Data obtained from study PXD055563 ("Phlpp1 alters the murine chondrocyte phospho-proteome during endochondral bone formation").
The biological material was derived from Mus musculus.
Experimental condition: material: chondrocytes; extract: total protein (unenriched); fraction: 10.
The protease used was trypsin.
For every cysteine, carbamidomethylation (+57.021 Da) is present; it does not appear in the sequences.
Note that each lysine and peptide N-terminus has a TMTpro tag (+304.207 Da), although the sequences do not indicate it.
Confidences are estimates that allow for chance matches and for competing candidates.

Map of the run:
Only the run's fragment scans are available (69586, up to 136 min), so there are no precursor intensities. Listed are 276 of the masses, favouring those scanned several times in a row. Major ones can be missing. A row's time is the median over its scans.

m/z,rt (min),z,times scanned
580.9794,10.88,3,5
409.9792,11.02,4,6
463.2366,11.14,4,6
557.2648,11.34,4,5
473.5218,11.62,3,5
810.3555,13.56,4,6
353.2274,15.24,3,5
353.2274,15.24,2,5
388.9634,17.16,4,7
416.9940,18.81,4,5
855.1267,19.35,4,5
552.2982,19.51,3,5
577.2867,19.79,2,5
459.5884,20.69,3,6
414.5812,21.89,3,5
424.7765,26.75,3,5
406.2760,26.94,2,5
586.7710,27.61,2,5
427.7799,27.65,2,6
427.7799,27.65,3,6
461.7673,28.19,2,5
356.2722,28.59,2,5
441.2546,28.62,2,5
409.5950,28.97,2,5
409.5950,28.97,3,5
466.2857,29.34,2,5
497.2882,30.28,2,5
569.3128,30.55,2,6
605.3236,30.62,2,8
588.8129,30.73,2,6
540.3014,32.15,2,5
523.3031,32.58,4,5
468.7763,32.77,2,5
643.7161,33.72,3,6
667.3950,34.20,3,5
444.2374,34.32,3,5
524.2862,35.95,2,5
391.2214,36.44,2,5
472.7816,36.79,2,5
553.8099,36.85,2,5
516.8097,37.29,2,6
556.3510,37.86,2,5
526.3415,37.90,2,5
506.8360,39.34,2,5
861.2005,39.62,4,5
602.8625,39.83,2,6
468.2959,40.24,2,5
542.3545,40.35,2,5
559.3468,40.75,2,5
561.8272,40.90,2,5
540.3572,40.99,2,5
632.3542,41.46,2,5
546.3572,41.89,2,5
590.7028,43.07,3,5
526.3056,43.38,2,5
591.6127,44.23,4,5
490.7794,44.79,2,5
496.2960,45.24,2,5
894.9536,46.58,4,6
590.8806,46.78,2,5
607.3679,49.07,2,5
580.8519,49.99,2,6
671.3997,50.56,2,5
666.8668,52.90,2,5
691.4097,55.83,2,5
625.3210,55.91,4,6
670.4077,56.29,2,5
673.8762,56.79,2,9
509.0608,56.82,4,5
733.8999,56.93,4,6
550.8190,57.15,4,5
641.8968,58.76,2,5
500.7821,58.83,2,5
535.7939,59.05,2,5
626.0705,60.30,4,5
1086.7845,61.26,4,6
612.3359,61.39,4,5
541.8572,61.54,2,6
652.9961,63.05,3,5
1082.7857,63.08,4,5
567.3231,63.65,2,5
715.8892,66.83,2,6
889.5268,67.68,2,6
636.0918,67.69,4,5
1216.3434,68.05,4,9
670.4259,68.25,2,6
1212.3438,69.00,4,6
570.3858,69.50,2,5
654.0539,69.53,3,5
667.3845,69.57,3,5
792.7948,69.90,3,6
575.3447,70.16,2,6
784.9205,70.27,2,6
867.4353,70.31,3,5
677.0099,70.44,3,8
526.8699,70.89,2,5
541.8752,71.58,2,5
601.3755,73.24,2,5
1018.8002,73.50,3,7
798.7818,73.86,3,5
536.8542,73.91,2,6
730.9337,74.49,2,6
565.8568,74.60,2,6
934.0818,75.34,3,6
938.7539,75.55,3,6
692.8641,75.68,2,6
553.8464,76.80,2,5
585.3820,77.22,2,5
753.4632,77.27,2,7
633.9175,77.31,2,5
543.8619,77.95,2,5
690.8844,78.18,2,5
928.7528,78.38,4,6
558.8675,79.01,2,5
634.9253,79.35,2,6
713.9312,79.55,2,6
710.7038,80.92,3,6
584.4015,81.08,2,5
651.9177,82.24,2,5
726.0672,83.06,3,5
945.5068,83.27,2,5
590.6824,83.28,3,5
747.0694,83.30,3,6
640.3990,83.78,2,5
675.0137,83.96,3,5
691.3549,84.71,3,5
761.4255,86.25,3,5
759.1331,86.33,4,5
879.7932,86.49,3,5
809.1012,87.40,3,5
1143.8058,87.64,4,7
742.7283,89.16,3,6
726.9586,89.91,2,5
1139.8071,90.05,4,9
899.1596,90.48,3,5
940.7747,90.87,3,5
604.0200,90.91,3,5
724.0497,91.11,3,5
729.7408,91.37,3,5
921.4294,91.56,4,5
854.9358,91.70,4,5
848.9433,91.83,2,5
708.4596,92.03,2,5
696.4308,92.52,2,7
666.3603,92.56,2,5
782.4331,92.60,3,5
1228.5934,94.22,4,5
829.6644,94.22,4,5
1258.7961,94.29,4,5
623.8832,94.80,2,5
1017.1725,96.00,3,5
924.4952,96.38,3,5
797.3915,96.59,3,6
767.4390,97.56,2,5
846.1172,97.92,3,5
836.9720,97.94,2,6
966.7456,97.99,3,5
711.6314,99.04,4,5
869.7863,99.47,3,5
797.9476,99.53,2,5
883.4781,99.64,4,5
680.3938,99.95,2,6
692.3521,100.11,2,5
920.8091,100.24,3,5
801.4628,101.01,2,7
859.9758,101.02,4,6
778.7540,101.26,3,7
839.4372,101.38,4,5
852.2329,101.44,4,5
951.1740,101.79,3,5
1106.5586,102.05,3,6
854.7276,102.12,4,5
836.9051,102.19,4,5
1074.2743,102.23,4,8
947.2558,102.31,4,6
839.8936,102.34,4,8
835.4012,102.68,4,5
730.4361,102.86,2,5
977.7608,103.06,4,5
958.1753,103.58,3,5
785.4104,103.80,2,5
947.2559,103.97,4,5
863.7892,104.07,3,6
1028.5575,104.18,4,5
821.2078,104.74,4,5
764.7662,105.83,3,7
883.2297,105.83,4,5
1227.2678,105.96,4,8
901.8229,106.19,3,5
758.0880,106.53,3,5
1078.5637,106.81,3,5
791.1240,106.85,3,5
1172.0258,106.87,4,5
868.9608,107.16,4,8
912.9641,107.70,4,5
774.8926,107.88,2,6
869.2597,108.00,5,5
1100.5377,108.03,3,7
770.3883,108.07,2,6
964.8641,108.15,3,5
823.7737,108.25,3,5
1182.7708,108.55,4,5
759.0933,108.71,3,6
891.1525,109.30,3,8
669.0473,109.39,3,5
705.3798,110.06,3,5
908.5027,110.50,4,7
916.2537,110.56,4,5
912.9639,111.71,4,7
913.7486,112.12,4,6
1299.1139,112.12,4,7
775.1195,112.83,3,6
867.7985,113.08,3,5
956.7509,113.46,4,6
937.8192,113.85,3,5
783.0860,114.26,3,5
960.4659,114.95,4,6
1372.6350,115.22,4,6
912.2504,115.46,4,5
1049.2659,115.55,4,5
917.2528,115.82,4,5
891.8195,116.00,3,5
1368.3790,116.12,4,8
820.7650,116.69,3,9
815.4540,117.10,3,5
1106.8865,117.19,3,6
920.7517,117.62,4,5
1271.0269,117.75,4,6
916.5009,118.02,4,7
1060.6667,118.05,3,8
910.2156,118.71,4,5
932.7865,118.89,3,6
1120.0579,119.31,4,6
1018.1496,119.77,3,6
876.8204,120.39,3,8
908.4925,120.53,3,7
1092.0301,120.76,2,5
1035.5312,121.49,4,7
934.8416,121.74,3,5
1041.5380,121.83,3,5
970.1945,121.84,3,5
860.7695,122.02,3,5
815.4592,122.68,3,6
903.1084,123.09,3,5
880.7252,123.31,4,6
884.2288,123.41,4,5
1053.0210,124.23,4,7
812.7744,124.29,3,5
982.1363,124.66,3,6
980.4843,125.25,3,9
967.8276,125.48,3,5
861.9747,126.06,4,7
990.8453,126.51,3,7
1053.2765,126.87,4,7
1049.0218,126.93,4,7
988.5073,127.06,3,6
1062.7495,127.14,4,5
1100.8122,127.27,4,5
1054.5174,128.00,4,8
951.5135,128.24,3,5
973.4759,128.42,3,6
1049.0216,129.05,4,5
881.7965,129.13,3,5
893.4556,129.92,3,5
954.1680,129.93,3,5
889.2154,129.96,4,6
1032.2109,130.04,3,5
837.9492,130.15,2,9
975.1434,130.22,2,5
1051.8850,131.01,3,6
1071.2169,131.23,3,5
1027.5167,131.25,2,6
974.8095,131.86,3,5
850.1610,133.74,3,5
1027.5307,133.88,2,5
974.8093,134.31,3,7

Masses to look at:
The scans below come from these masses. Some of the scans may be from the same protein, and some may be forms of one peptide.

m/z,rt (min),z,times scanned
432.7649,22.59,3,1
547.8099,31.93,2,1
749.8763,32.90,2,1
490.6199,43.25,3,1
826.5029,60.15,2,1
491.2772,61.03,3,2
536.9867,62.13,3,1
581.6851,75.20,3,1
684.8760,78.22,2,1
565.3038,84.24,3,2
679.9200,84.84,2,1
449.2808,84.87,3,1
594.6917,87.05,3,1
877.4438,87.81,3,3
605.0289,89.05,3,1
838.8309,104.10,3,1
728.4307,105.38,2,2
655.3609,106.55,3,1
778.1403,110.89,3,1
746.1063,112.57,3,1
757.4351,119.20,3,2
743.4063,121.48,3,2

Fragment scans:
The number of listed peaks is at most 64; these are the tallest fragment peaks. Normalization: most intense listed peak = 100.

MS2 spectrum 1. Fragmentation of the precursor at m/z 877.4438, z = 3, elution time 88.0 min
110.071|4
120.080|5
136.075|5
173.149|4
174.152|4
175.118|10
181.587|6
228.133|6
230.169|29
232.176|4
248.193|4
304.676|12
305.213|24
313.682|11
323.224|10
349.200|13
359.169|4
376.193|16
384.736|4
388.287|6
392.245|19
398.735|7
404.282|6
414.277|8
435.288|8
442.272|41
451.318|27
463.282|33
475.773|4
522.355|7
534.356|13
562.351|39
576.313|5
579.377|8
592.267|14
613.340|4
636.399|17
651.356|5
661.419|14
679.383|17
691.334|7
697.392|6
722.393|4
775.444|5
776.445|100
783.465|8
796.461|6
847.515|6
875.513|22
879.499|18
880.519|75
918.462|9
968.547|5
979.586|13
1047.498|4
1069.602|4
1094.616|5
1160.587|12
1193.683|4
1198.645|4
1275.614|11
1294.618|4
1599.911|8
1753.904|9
Match: HPSAVTACNLDLENLVTDSNR
How sure: 99%
Protein: Coatomer subunit gamma-1 (Copg1, Q9QZE5)
Identified fragments: 175.118 -> y1, 376.193 -> y3, 592.267 -> y5, 691.334 -> y6, 918.462 -> y8, 1047.498 -> y9, 1160.587 -> y10, 1275.614 -> y11, 442.272 -> b1, 313.682 -> b3^2, 697.392 -> b4, 349.200 -> b4^2, 796.461 -> b5, 398.735 -> b5^2, 968.547 -> b7, 359.169 -> y3-NH3, 304.676 -> b3-H2O^2, 679.383 -> b4-H2O, 879.499 -> b6-H2O, 475.773 -> b7-H2O^2, 414.277 -> a1, 110.071 -> H immonium, 305.213 -> tag ion

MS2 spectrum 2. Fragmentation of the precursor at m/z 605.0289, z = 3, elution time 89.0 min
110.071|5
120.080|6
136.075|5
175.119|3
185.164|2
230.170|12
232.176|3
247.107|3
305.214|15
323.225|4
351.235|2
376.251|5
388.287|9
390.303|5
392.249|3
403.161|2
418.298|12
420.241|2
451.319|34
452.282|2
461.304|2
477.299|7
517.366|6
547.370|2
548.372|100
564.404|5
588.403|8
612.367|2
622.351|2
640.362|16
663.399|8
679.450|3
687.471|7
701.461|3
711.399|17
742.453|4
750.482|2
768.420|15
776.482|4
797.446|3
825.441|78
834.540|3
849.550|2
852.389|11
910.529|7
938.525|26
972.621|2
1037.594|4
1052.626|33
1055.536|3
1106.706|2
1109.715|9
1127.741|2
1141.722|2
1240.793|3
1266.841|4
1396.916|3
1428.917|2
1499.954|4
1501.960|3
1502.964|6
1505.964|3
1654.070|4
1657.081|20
Match: ATYAGGLVLDPK
How sure: 99%
Protein: DNA polymerase alpha catalytic subunit (Pola1, P33609)
Identified fragments: 451.319 -> y1, 548.372 -> y2, 663.399 -> y3, 776.482 -> y4, 376.251 -> b1, 477.299 -> b2, 640.362 -> b3, 711.399 -> b4, 768.420 -> b5, 825.441 -> b6, 938.525 -> b7, 1037.594 -> b8, 622.351 -> b3-H2O, 612.367 -> a3, 797.446 -> a6, 910.529 -> a7, 136.075 -> Y immonium, 305.214 -> tag ion
Likely interfering peptide: IVAVFKPK, 3+, precursor 605.41. Ions: 517.366 -> b2, 588.403 -> b3, 687.471 -> b4, 834.540 -> b5, 1127.741 -> y4, 1266.841 -> b6, 1396.916 -> y7

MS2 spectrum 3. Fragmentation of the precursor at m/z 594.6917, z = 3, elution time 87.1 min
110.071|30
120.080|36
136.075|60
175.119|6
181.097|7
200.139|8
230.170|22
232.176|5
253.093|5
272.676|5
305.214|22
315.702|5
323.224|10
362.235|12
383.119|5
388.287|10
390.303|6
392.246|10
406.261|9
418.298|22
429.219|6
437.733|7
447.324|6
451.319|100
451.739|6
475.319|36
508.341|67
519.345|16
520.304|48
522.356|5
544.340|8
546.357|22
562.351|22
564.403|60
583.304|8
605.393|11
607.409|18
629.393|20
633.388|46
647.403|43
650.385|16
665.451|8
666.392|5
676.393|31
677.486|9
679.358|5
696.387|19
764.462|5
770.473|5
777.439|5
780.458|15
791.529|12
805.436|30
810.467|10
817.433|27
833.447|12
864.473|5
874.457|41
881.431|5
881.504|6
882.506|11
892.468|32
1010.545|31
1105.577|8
Match: GLSNESVNLLK
How sure: 99%
Protein: eIF-2-alpha kinase GCN2 (Eif2ak4, Q9QZ05)
Identified fragments: 451.319 -> y1, 564.403 -> y2, 677.486 -> y3, 791.529 -> y4, 362.235 -> b1, 475.319 -> b2, 562.351 -> b3, 676.393 -> b4, 805.436 -> b5, 892.468 -> b6, 1105.577 -> b8, 544.340 -> b3-H2O, 874.457 -> b6-H2O, 447.324 -> a2, 777.439 -> a5, 864.473 -> a6, 305.214 -> tag ion
Likely interfering peptide: IQTYAEYVGK, 3+, precursor 594.01. Ions: 508.341 -> y2, 546.357 -> b2, 607.409 -> y3, 647.403 -> b3, 770.473 -> y4, 810.467 -> b4, 881.504 -> b5, 1010.545 -> b6

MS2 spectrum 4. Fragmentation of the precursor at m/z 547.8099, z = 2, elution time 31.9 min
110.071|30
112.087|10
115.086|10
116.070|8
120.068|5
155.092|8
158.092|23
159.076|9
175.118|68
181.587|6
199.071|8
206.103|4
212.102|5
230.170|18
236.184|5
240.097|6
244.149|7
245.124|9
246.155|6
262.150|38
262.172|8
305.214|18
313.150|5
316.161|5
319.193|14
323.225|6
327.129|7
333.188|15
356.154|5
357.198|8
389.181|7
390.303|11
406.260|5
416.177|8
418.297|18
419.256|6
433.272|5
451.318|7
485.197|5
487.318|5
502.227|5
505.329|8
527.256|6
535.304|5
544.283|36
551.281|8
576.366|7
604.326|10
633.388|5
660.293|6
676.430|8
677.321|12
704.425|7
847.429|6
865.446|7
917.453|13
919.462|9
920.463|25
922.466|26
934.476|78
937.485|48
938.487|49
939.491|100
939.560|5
Match: ISAQESR
How sure: 80%
Protein: Cyclic AMP-responsive element-binding protein 3-like protein 2 (Creb3l2, Q8BH52) (or a close relative), if the peptide is right
Identified fragments: 175.118 -> y1, 262.150 -> y2, 677.321 -> y6, 418.297 -> b1, 505.329 -> b2, 576.366 -> b3, 704.425 -> b4, 158.092 -> y1-NH3, 245.124 -> y2-NH3, 502.227 -> y4-NH3, 660.293 -> y6-NH3, 487.318 -> b2-H2O, 390.303 -> a1, 676.430 -> a4, 416.177 -> internal SAQE, 112.087 -> R-NH3 immonium, 305.214 -> tag ion

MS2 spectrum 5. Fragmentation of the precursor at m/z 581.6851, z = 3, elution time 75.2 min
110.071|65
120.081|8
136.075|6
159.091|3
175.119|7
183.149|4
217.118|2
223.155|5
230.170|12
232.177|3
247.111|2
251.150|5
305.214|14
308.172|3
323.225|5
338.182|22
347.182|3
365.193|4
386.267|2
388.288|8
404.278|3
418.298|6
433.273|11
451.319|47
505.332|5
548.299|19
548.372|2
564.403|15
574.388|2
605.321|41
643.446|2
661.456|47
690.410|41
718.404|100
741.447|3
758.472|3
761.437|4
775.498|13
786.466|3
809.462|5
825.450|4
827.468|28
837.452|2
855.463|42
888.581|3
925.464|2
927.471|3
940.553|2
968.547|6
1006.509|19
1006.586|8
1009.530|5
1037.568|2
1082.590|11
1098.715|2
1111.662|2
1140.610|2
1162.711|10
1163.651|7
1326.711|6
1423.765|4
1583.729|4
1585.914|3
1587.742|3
Match: QDGLHLNPLK
How sure: 99%
Protein: Protein CMSS1 (Cmss1, Q9CZT6)
Identified fragments: 451.319 -> y1, 564.403 -> y2, 661.456 -> y3, 775.498 -> y4, 888.581 -> y5, 433.273 -> b1, 548.299 -> b2, 605.321 -> b3, 718.404 -> b4, 855.463 -> b5, 968.547 -> b6, 1082.590 -> b7, 643.446 -> y3-H2O, 758.472 -> y4-NH3, 837.452 -> b5-H2O, 690.410 -> a4, 827.468 -> a5, 940.553 -> a6, 223.155 -> internal LH-CO, 251.150 -> internal LH, 308.172 -> internal GLH, 365.193 -> internal HLN, 110.071 -> H immonium, 305.214 -> tag ion

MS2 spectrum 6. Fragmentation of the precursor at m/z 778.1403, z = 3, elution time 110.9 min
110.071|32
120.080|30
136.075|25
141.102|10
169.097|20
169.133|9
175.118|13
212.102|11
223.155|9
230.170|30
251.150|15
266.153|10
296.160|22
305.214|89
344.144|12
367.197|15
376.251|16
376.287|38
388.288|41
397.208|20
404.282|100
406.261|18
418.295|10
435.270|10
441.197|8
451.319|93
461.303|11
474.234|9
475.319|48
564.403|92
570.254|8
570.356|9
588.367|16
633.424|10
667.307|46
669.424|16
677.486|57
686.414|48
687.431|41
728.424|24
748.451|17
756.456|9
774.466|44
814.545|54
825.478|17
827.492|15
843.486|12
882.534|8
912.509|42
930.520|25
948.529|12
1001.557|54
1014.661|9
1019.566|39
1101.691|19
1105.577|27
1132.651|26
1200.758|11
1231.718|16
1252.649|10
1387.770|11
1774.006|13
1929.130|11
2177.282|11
Match: VPSVSSSALVSSLHLLK
How sure: 99%
Protein: Coatomer subunit gamma-1 (Copg1, Q9QZE5)
Identified fragments: 451.319 -> y1, 564.403 -> y2, 677.486 -> y3, 814.545 -> y4, 1014.661 -> y6, 1101.691 -> y7, 1200.758 -> y8, 1929.130 -> y16, 404.282 -> b1, 588.367 -> b3, 687.431 -> b4, 774.466 -> b5, 948.529 -> b7, 1019.566 -> b8, 1132.651 -> b9, 1231.718 -> b10, 570.356 -> b3-H2O, 669.424 -> b4-H2O, 756.456 -> b5-H2O, 843.486 -> b6-H2O, 930.520 -> b7-H2O, 1001.557 -> b8-H2O, 1387.770 -> b12-H2O, 376.287 -> a1, 223.155 -> internal LH-CO, 251.150 -> internal LH, 110.071 -> H immonium, 305.214 -> tag ion

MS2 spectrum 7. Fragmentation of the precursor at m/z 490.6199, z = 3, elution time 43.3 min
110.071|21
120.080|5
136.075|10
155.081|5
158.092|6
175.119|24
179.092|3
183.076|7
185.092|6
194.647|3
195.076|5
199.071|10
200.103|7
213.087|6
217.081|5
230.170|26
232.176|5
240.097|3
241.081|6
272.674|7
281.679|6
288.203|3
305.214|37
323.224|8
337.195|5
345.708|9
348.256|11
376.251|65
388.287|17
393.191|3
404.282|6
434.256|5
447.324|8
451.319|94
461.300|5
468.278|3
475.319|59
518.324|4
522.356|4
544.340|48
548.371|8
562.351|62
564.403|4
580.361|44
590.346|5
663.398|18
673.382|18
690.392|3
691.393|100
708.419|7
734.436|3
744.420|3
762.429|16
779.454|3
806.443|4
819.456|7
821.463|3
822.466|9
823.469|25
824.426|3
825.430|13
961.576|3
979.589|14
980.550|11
Match: AVSEAQEK
How sure: 99%
Protein: Serine/threonine-protein kinase N1 (Pkn1, P70268)
Identified fragments: 451.319 -> y1, 580.361 -> y2, 708.419 -> y3, 779.454 -> y4, 376.251 -> b1, 475.319 -> b2, 562.351 -> b3, 691.393 -> b4, 762.429 -> b5, 281.679 -> y2-H2O^2, 345.708 -> y3-H2O^2, 544.340 -> b3-H2O, 673.382 -> b4-H2O, 744.420 -> b5-H2O, 348.256 -> a1, 447.324 -> a2, 663.398 -> a4, 734.436 -> a5, 199.071 -> internal SE-H2O, 200.103 -> internal AQ, 217.081 -> internal SE, 305.214 -> tag ion

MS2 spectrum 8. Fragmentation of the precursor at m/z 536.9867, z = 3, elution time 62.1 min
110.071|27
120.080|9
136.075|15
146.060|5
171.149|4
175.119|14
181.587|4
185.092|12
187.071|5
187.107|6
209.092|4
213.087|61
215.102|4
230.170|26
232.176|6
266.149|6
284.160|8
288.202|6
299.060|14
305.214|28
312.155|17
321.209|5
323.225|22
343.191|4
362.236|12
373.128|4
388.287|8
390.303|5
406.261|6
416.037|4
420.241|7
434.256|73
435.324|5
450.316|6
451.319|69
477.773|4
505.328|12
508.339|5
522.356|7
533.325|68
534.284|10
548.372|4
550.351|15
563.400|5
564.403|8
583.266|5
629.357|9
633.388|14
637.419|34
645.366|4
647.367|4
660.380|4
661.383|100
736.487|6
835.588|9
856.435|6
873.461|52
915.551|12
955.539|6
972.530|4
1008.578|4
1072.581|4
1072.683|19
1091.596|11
Match: EVQPDVVSK
How sure: 99%
Protein: Lipoyl synthase, mitochondrial (Lias, Q99M04)
Identified fragments: 451.319 -> y1, 637.419 -> y3, 736.487 -> y4, 434.256 -> b1, 533.325 -> b2, 661.383 -> b3, 873.461 -> b5, 972.530 -> b6, 856.435 -> b5-NH3, 406.261 -> a1, 505.328 -> a2, 633.388 -> a3, 185.092 -> internal PD-CO, 187.107 -> internal VS, 213.087 -> internal PD, 215.102 -> internal DV, 312.155 -> internal PDV, 305.214 -> tag ion

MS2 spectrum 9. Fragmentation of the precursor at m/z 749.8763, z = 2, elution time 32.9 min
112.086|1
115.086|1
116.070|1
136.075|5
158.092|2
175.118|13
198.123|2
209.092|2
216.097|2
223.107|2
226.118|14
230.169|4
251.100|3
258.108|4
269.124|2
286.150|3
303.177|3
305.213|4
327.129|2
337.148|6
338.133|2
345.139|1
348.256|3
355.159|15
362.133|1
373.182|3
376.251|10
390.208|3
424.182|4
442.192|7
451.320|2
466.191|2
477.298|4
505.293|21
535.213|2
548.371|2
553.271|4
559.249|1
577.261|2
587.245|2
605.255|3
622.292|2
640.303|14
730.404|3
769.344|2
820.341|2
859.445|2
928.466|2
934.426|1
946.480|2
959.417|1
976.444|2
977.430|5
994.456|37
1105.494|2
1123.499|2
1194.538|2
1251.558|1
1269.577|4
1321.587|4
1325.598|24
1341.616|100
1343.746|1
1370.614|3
Match: AEPQESYSQR
How sure: 99%
Protein: eIF-2-alpha kinase GCN2 (Eif2ak4, Q9QZ05)
Identified fragments: 175.118 -> y1, 303.177 -> y2, 390.208 -> y3, 553.271 -> y4, 640.303 -> y5, 769.344 -> y6, 994.456 -> y8, 1123.499 -> y9, 376.251 -> b1, 505.293 -> b2, 730.404 -> b4, 859.445 -> b5, 946.480 -> b6, 158.092 -> y1-NH3, 286.150 -> y2-NH3, 373.182 -> y3-NH3, 622.292 -> y5-H2O, 976.444 -> y8-H2O, 977.430 -> y8-NH3, 1105.494 -> y9-H2O, 928.466 -> b6-H2O, 348.256 -> a1, 477.298 -> a2, 327.129 -> internal QES-H2O, 337.148 -> internal EPQ-H2O, 338.133 -> internal SYS, 345.139 -> internal QES, 355.159 -> internal EPQ, 442.192 -> internal PQES, 466.191 -> internal SYSQ, 605.255 -> internal PQESY, 112.086 -> R-NH3 immonium, 136.075 -> Y immonium, 305.213 -> tag ion

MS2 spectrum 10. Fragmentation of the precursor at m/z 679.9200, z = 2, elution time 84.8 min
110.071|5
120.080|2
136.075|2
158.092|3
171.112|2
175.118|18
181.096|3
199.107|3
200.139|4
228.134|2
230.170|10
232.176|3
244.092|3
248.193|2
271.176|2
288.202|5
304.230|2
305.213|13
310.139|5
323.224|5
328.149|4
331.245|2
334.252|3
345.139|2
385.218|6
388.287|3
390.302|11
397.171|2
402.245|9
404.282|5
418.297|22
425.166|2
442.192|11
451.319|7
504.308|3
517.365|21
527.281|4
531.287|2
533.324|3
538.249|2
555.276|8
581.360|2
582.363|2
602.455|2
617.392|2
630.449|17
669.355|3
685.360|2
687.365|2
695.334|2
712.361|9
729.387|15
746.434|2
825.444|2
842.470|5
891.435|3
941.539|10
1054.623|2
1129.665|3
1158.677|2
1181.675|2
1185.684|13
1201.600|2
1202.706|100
Match: IVIPTENIR
How sure: 99%
Protein: DNA polymerase alpha catalytic subunit (Pola1, P33609)
Identified fragments: 175.118 -> y1, 288.202 -> y2, 402.245 -> y3, 531.287 -> y4, 729.387 -> y6, 842.470 -> y7, 941.539 -> y8, 418.297 -> b1, 517.365 -> b2, 630.449 -> b3, 158.092 -> y1-NH3, 271.176 -> y2-NH3, 385.218 -> y3-NH3, 712.361 -> y6-NH3, 825.444 -> y7-NH3, 390.302 -> a1, 602.455 -> a3, 310.139 -> internal PTE-H2O, 328.149 -> internal PTE, 345.139 -> internal TEN, 442.192 -> internal PTEN, 555.276 -> internal PTENI, 305.213 -> tag ion

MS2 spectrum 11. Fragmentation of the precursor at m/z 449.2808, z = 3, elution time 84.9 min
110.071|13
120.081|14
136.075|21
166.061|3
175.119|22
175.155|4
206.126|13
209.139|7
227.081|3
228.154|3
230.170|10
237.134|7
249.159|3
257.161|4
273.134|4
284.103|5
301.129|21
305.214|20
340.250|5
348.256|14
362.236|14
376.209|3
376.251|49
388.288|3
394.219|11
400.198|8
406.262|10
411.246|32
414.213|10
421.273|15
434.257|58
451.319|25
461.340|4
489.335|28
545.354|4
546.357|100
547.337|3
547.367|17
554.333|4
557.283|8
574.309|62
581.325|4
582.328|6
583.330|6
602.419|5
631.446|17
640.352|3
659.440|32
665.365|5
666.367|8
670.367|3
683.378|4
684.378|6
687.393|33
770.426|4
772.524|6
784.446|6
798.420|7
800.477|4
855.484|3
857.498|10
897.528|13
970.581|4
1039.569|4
Match: ALGLLYHVR
How sure: 99%
Protein: Coatomer subunit gamma-1 (Copg1, Q9QZE5)
Identified fragments: 175.119 -> y1, 411.246 -> y3, 206.126 -> y3^2, 574.309 -> y4, 687.393 -> y5, 800.477 -> y6, 857.498 -> y7, 970.581 -> y8, 376.251 -> b1, 489.335 -> b2, 546.357 -> b3, 659.440 -> b4, 772.524 -> b5, 257.161 -> y2-NH3, 394.219 -> y3-NH3, 557.283 -> y4-NH3, 670.367 -> y5-NH3, 348.256 -> a1, 461.340 -> a2, 631.446 -> a4, 209.139 -> internal HV-CO, 237.134 -> internal HV, 273.134 -> internal YH-CO, 301.129 -> internal YH, 400.198 -> internal YHV, 414.213 -> internal LYH, 110.071 -> H immonium, 136.075 -> Y immonium, 305.214 -> tag ion

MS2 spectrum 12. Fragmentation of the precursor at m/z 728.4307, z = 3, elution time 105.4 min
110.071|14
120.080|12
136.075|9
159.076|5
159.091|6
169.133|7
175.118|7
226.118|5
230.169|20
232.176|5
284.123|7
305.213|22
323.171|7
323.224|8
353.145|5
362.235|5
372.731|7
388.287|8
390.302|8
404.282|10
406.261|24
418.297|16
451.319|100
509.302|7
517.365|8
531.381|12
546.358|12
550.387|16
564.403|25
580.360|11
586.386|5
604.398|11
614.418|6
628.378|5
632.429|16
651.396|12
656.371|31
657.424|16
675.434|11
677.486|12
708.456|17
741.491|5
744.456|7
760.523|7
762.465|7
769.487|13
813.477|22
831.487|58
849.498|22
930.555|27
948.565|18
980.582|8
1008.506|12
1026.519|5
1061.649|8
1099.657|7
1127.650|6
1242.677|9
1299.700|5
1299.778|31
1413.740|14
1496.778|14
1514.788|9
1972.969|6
Match: VLSASSVLVDAEGTVK
How sure: 99%
Protein: eIF-2-alpha kinase GCN2 (Eif2ak4, Q9QZ05)
Identified fragments: 451.319 -> y1, 550.387 -> y2, 708.456 -> y4, 404.282 -> b1, 517.365 -> b2, 604.398 -> b3, 675.434 -> b4, 762.465 -> b5, 849.498 -> b6, 948.565 -> b7, 1061.649 -> b8, 586.386 -> b3-H2O, 657.424 -> b4-H2O, 744.456 -> b5-H2O, 831.487 -> b6-H2O, 930.555 -> b7-H2O, 305.213 -> tag ion
Likely interfering peptide: FGFPEGSVELYAEK, 3+, precursor 727.73. Ions: 509.302 -> b2, 580.360 -> y2, 651.396 -> y3, 656.371 -> b3, 1026.519 -> b7, 1299.700 -> y9

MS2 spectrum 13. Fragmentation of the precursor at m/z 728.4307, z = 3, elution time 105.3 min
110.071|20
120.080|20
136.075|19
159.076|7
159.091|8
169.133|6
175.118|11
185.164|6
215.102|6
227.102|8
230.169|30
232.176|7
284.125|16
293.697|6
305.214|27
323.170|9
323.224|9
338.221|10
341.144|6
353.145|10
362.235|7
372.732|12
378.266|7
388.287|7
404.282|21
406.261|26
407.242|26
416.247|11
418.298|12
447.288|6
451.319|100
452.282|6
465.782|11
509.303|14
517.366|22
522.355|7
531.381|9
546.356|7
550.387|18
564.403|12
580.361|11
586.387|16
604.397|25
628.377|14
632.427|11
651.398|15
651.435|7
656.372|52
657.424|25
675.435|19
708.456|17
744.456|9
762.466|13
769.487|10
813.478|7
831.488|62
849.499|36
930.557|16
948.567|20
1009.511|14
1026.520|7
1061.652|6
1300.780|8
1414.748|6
The same precursor as scan 12 and at about the same time. Shared peaks include scan 12's b4, b5, b6, b7, b8, y1, y2 and y4.
Match: VLSASSVLVDAEGTVK
How sure: 99%
Protein: eIF-2-alpha kinase GCN2 (Eif2ak4, Q9QZ05)
Identified fragments: 451.319 -> y1, 550.387 -> y2, 651.435 -> y3, 708.456 -> y4, 404.282 -> b1, 517.366 -> b2, 604.397 -> b3, 675.435 -> b4, 762.466 -> b5, 849.499 -> b6, 948.567 -> b7, 1061.652 -> b8, 586.387 -> b3-H2O, 657.424 -> b4-H2O, 744.456 -> b5-H2O, 831.488 -> b6-H2O, 930.557 -> b7-H2O, 159.076 -> internal SA, 215.102 -> internal VD, 305.214 -> tag ion

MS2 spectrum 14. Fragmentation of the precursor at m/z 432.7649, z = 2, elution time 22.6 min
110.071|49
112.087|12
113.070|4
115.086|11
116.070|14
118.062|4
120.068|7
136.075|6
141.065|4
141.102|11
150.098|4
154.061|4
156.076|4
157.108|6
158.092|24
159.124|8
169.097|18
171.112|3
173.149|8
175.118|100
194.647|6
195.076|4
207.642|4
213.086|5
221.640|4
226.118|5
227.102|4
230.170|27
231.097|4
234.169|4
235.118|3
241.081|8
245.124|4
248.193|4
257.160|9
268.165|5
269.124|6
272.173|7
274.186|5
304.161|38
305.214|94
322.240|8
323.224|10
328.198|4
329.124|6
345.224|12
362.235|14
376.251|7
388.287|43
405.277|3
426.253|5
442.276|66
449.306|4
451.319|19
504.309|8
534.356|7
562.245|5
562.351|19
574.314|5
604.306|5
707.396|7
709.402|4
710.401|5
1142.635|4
Match: unassigned

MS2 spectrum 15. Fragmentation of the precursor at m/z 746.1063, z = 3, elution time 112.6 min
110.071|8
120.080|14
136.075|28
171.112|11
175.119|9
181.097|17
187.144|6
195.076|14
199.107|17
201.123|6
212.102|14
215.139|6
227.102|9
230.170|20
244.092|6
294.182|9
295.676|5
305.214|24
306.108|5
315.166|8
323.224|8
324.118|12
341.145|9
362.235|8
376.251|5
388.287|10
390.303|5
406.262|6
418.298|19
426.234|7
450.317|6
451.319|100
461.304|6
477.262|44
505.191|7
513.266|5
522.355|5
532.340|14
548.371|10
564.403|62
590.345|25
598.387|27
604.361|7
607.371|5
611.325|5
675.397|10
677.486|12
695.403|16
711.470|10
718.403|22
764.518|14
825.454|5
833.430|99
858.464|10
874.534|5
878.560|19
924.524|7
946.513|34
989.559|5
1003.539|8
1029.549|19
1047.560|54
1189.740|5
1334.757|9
Match: GDLQDLTPTINSLIK
How sure: 99%
Protein: eIF-2-alpha kinase GCN2 (Eif2ak4, Q9QZ05)
Identified fragments: 451.319 -> y1, 564.403 -> y2, 677.486 -> y3, 764.518 -> y4, 878.560 -> y5, 1189.740 -> y8, 362.235 -> b1, 477.262 -> b2, 590.345 -> b3, 718.403 -> b4, 833.430 -> b5, 946.513 -> b6, 1047.560 -> b7, 1029.549 -> b7-H2O, 171.112 -> internal TP-CO, 181.097 -> internal TP-H2O, 187.144 -> internal LT-CO, 199.107 -> internal TP, 201.123 -> internal SL, 215.139 -> internal LT, 244.092 -> internal QD, 315.166 -> internal INS, 426.234 -> internal PTIN, 513.266 -> internal PTINS, 305.214 -> tag ion

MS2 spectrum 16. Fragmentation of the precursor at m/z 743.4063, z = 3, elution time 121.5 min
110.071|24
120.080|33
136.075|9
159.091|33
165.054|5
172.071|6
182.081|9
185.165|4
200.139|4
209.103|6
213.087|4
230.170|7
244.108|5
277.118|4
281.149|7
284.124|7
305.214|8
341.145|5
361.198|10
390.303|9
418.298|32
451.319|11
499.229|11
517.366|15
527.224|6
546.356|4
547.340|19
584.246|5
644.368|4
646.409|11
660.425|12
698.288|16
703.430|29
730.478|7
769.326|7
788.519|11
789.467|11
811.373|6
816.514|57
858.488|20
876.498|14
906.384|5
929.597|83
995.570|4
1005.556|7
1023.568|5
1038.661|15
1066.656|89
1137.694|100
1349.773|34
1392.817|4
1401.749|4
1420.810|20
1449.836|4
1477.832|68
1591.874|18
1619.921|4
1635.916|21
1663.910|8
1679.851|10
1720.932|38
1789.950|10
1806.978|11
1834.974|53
Match: LVEGILHAPDAGWGNLVY
How sure: 99%
Protein: TAR DNA-binding protein 43 (Tardbp, Q921F2)
Identified fragments: 182.081 -> y1, 281.149 -> y2, 418.298 -> b1, 517.366 -> b2, 646.409 -> b3, 703.430 -> b4, 816.514 -> b5, 929.597 -> b6, 1066.656 -> b7, 1137.694 -> b8, 1349.773 -> b10, 1420.810 -> b11, 1477.832 -> b12, 1663.910 -> b13, 1720.932 -> b14, 1834.974 -> b15, 390.303 -> a1, 788.519 -> a5, 1038.661 -> a7, 1392.817 -> a11, 1449.836 -> a12, 1635.916 -> a13, 1806.978 -> a15, 172.071 -> internal GN, 209.103 -> internal HA, 213.087 -> internal PD, 244.108 -> internal GW, 284.124 -> internal APD, 341.145 -> internal PDAG, 527.224 -> internal PDAGW, 584.246 -> internal PDAGWG, 110.071 -> H immonium, 136.075 -> Y immonium, 159.091 -> W immonium, 305.214 -> tag ion

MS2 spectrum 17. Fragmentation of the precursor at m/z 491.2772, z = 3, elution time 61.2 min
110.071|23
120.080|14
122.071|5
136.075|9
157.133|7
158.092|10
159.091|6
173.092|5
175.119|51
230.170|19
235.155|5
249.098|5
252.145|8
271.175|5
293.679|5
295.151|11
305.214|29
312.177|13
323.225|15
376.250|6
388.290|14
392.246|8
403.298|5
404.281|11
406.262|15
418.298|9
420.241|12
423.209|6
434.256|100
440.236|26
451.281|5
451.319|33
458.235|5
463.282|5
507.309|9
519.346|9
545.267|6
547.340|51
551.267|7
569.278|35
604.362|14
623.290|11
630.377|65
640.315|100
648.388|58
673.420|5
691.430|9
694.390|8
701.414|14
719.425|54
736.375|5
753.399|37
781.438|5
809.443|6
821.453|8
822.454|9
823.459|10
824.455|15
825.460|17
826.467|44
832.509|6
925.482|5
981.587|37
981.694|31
Match: ELTALAEQHR
How sure: 99%
Protein: Golgin subfamily A member 4 (Golga4, Q91VW5)
Identified fragments: 175.119 -> y1, 312.177 -> y2, 440.236 -> y3, 569.278 -> y4, 640.315 -> y5, 753.399 -> y6, 925.482 -> y8, 434.256 -> b1, 547.340 -> b2, 648.388 -> b3, 719.425 -> b4, 832.509 -> b5, 158.092 -> y1-NH3, 295.151 -> y2-NH3, 423.209 -> y3-NH3, 551.267 -> y4-H2O, 623.290 -> y5-NH3, 736.375 -> y6-NH3, 630.377 -> b3-H2O, 701.414 -> b4-H2O, 406.262 -> a1, 519.346 -> a2, 691.430 -> a4, 173.092 -> internal TA, 110.071 -> H immonium, 305.214 -> tag ion

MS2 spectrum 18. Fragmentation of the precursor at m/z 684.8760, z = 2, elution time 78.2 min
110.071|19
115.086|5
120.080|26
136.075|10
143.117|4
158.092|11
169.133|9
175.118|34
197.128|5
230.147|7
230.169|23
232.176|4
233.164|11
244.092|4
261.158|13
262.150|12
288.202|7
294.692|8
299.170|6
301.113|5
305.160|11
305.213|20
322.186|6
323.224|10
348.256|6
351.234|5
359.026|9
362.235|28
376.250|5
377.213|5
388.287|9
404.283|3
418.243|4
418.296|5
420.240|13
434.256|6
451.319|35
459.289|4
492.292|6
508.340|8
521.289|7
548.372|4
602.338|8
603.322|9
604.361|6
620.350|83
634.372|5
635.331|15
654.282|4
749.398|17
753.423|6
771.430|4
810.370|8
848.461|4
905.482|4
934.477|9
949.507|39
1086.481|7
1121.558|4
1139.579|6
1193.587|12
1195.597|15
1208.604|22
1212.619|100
Match: DTIDQGLFR
How sure: 99%
Protein: eIF-2-alpha kinase GCN2 (Eif2ak4, Q9QZ05)
Identified fragments: 175.118 -> y1, 322.186 -> y2, 492.292 -> y4, 620.350 -> y5, 848.461 -> y7, 949.507 -> y8, 420.240 -> b1, 521.289 -> b2, 634.372 -> b3, 749.398 -> b4, 934.477 -> b6, 158.092 -> y1-NH3, 305.160 -> y2-NH3, 418.243 -> y3-NH3, 603.322 -> y5-NH3, 299.170 -> internal QGL, 301.113 -> internal DQG, 120.080 -> F immonium, 305.213 -> tag ion

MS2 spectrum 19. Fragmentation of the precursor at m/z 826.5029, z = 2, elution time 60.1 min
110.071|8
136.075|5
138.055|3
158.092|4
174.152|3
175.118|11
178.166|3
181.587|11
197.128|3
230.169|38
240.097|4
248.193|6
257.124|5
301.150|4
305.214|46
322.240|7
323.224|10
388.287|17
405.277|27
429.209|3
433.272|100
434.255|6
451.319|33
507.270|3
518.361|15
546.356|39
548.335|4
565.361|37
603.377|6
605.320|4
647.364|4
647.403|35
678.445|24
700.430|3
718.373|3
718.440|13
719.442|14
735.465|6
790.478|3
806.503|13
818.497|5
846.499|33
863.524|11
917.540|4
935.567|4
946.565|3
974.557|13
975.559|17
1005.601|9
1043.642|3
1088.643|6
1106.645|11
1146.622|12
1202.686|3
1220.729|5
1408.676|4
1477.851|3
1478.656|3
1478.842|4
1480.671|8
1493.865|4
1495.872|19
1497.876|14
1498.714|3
Match: QITAQQINK
How sure: 99%
Protein: Regulator of nonsense transcripts 1 (Upf1, Q9EPU0)
Identified fragments: 451.319 -> y1, 565.361 -> y2, 678.445 -> y3, 806.503 -> y4, 1005.601 -> y6, 1106.645 -> y7, 433.272 -> b1, 546.356 -> b2, 647.403 -> b3, 718.440 -> b4, 846.499 -> b5, 974.557 -> b6, 548.335 -> y2-NH3, 917.540 -> y5-NH3, 1088.643 -> y7-H2O, 700.430 -> b4-H2O, 405.277 -> a1, 518.361 -> a2, 946.565 -> a6, 257.124 -> internal QQ, 301.150 -> internal TAQ, 429.209 -> internal TAQQ, 305.214 -> tag ion

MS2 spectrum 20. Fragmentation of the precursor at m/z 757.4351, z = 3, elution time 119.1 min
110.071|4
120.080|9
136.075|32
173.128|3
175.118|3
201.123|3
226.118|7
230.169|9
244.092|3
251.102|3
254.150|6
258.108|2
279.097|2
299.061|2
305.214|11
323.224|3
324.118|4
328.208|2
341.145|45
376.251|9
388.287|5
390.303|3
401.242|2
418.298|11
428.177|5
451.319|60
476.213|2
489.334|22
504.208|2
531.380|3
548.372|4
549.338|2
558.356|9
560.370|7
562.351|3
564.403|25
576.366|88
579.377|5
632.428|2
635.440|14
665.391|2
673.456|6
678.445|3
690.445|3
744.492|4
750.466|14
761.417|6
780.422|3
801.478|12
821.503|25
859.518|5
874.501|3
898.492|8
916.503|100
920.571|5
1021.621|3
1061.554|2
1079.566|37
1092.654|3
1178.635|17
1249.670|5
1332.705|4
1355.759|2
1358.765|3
Match: ALSPQDYVATVADALK
How sure: 99%
Protein: Solute carrier family 12 member 9 (Slc12a9, Q99MR3)
Identified fragments: 451.319 -> y1, 564.403 -> y2, 635.440 -> y3, 750.466 -> y4, 821.503 -> y5, 920.571 -> y6, 1021.621 -> y7, 1092.654 -> y8, 376.251 -> b1, 489.334 -> b2, 576.366 -> b3, 801.478 -> b5, 916.503 -> b6, 1079.566 -> b7, 1178.635 -> b8, 1249.670 -> b9, 558.356 -> b3-H2O, 898.492 -> b6-H2O, 1061.554 -> b7-H2O, 1332.705 -> b10-H2O, 548.372 -> a3, 173.128 -> internal LS-CO, 201.123 -> internal LS, 226.118 -> internal PQ, 244.092 -> internal QD, 251.102 -> internal DY-CO, 258.108 -> internal ADA, 279.097 -> internal DY, 341.145 -> internal PQD, 428.177 -> internal SPQD, 504.208 -> internal PQDY, 136.075 -> Y immonium, 305.214 -> tag ion

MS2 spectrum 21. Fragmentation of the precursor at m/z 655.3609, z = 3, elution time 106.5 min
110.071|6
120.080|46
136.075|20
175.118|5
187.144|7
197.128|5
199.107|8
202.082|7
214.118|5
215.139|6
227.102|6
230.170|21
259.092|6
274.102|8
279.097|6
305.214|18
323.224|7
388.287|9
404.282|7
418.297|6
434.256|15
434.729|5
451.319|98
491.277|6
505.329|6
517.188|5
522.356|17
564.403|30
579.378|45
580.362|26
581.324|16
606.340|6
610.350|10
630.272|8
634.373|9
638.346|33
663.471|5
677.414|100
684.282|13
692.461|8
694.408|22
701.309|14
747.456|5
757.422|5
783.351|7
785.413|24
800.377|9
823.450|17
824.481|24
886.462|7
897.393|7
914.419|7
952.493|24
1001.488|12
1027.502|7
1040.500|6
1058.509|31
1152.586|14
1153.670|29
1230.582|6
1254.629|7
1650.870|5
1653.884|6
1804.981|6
Match: EFLEEYDAVLK
How sure: 90%
Protein: Zinc transporter ZIP10 (Slc39a10, Q6P5F6)
Identified fragments: 451.319 -> y1, 564.403 -> y2, 663.471 -> y3, 434.256 -> b1, 581.324 -> b2, 694.408 -> b3, 823.450 -> b4, 952.493 -> b5, 1230.582 -> b7, 120.080 -> F immonium, 136.075 -> Y immonium, 305.214 -> tag ion

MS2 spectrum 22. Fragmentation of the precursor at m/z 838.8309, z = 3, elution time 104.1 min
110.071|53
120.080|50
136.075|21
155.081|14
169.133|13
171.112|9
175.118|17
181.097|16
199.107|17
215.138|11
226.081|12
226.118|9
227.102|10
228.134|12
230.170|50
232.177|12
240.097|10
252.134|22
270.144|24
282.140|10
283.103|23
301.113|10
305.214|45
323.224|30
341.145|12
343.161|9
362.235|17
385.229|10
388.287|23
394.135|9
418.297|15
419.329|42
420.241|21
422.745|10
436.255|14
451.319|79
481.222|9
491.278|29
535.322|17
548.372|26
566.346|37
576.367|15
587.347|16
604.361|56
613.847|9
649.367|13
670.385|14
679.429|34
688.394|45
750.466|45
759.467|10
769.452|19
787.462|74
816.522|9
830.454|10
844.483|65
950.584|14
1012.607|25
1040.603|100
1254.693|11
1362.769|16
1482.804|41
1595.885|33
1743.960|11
Match: GPQTVGPVPTAVGVSIAIDK
How sure: 99%
Protein: eIF-2-alpha kinase GCN2 (Eif2ak4, Q9QZ05)
Identified fragments: 451.319 -> y1, 566.346 -> y2, 679.429 -> y3, 750.466 -> y4, 950.584 -> y6, 362.235 -> b1, 587.347 -> b3, 688.394 -> b4, 787.462 -> b5, 844.483 -> b6, 1040.603 -> b8, 670.385 -> b4-H2O, 769.452 -> b5-H2O, 759.467 -> a5, 1012.607 -> a8, 228.134 -> internal AVG, 252.134 -> internal PTA-H2O, 270.144 -> internal PTA, 305.214 -> tag ion

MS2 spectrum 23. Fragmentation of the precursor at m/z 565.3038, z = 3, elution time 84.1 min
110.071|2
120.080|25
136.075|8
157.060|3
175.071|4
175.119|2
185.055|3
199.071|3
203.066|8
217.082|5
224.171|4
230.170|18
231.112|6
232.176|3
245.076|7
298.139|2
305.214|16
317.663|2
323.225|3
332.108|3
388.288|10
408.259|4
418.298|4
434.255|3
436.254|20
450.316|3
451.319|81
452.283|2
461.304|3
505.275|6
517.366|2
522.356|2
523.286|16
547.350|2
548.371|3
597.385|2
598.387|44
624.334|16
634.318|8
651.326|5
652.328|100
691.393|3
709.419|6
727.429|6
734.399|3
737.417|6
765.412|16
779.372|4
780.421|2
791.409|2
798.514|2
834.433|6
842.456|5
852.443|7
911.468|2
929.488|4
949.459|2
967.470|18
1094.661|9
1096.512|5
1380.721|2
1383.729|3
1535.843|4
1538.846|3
Match: MSEISDEFK
How sure: 99%
Protein: Coatomer subunit gamma-1 (Copg1, Q9QZE5)
Identified fragments: 451.319 -> y1, 598.387 -> y2, 727.429 -> y3, 842.456 -> y4, 929.488 -> y5, 436.254 -> b1, 523.286 -> b2, 652.328 -> b3, 765.412 -> b4, 852.443 -> b5, 967.470 -> b6, 1096.512 -> b7, 709.419 -> y3-H2O, 505.275 -> b2-H2O, 634.318 -> b3-H2O, 834.433 -> b5-H2O, 949.459 -> b6-H2O, 408.259 -> a1, 624.334 -> a3, 737.417 -> a4, 175.071 -> internal SD-CO, 185.055 -> internal SD-H2O, 199.071 -> internal SE-H2O, 203.066 -> internal SD, 217.082 -> internal SE, 245.076 -> internal DE, 332.108 -> internal SDE, 120.080 -> F immonium, 305.214 -> tag ion

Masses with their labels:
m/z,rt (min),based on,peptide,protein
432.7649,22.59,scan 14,not assigned,-
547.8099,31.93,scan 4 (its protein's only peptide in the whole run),ISAQESR (uncertain),"Creb3l2 (or a close relative), if the peptide is right (rests on one peptide)"
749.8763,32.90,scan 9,AEPQESYSQR,Eif2ak4
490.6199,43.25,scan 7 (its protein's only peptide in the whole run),AVSEAQEK,Pkn1 (rests on one peptide)
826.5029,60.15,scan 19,QITAQQINK,Upf1
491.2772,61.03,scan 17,ELTALAEQHR,Golga4
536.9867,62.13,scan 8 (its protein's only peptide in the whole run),EVQPDVVSK,Lias (rests on one peptide)
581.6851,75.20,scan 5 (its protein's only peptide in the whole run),QDGLHLNPLK,Cmss1 (rests on one peptide)
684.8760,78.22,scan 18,DTIDQGLFR,Eif2ak4
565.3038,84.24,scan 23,MSEISDEFK,Copg1
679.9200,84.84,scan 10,IVIPTENIR,Pola1
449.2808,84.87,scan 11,ALGLLYHVR,Copg1
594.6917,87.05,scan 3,GLSNESVNLLK,Eif2ak4
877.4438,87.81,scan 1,HPSAVTACNLDLENLVTDSNR,Copg1
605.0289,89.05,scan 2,ATYAGGLVLDPK,Pola1
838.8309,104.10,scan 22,GPQTVGPVPTAVGVSIAIDK,Eif2ak4
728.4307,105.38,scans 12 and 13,VLSASSVLVDAEGTVK,Eif2ak4
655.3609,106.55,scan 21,EFLEEYDAVLK,Slc39a10
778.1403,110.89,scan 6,VPSVSSSALVSSLHLLK,Copg1
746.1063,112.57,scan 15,GDLQDLTPTINSLIK,Eif2ak4
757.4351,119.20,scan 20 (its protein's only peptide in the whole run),ALSPQDYVATVADALK,Slc12a9 (rests on one peptide)
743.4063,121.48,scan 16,LVEGILHAPDAGWGNLVY,Tardbp

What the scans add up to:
- Scans 1, 6, 11 and 23: 4 peptides of Coatomer subunit gamma-1 (Copg1, Q9QZE5). These scans cover residues 152-168, 196-204, 318-338 and 368-376 of its 874 residues.
- Scans 2 and 10: 2 peptides of DNA polymerase alpha catalytic subunit (Pola1, P33609). These scans cover residues 725-733 and 841-852 of its 1465 residues.
- Scans 3, 9, 12, 13, 15, 18 and 22: 6 peptides of eIF-2-alpha kinase GCN2 (Eif2ak4, Q9QZ05). These scans cover residues 13-22, 97-107, 424-439, 810-818, 1264-1278 and 1360-1379 of its 1648 residues.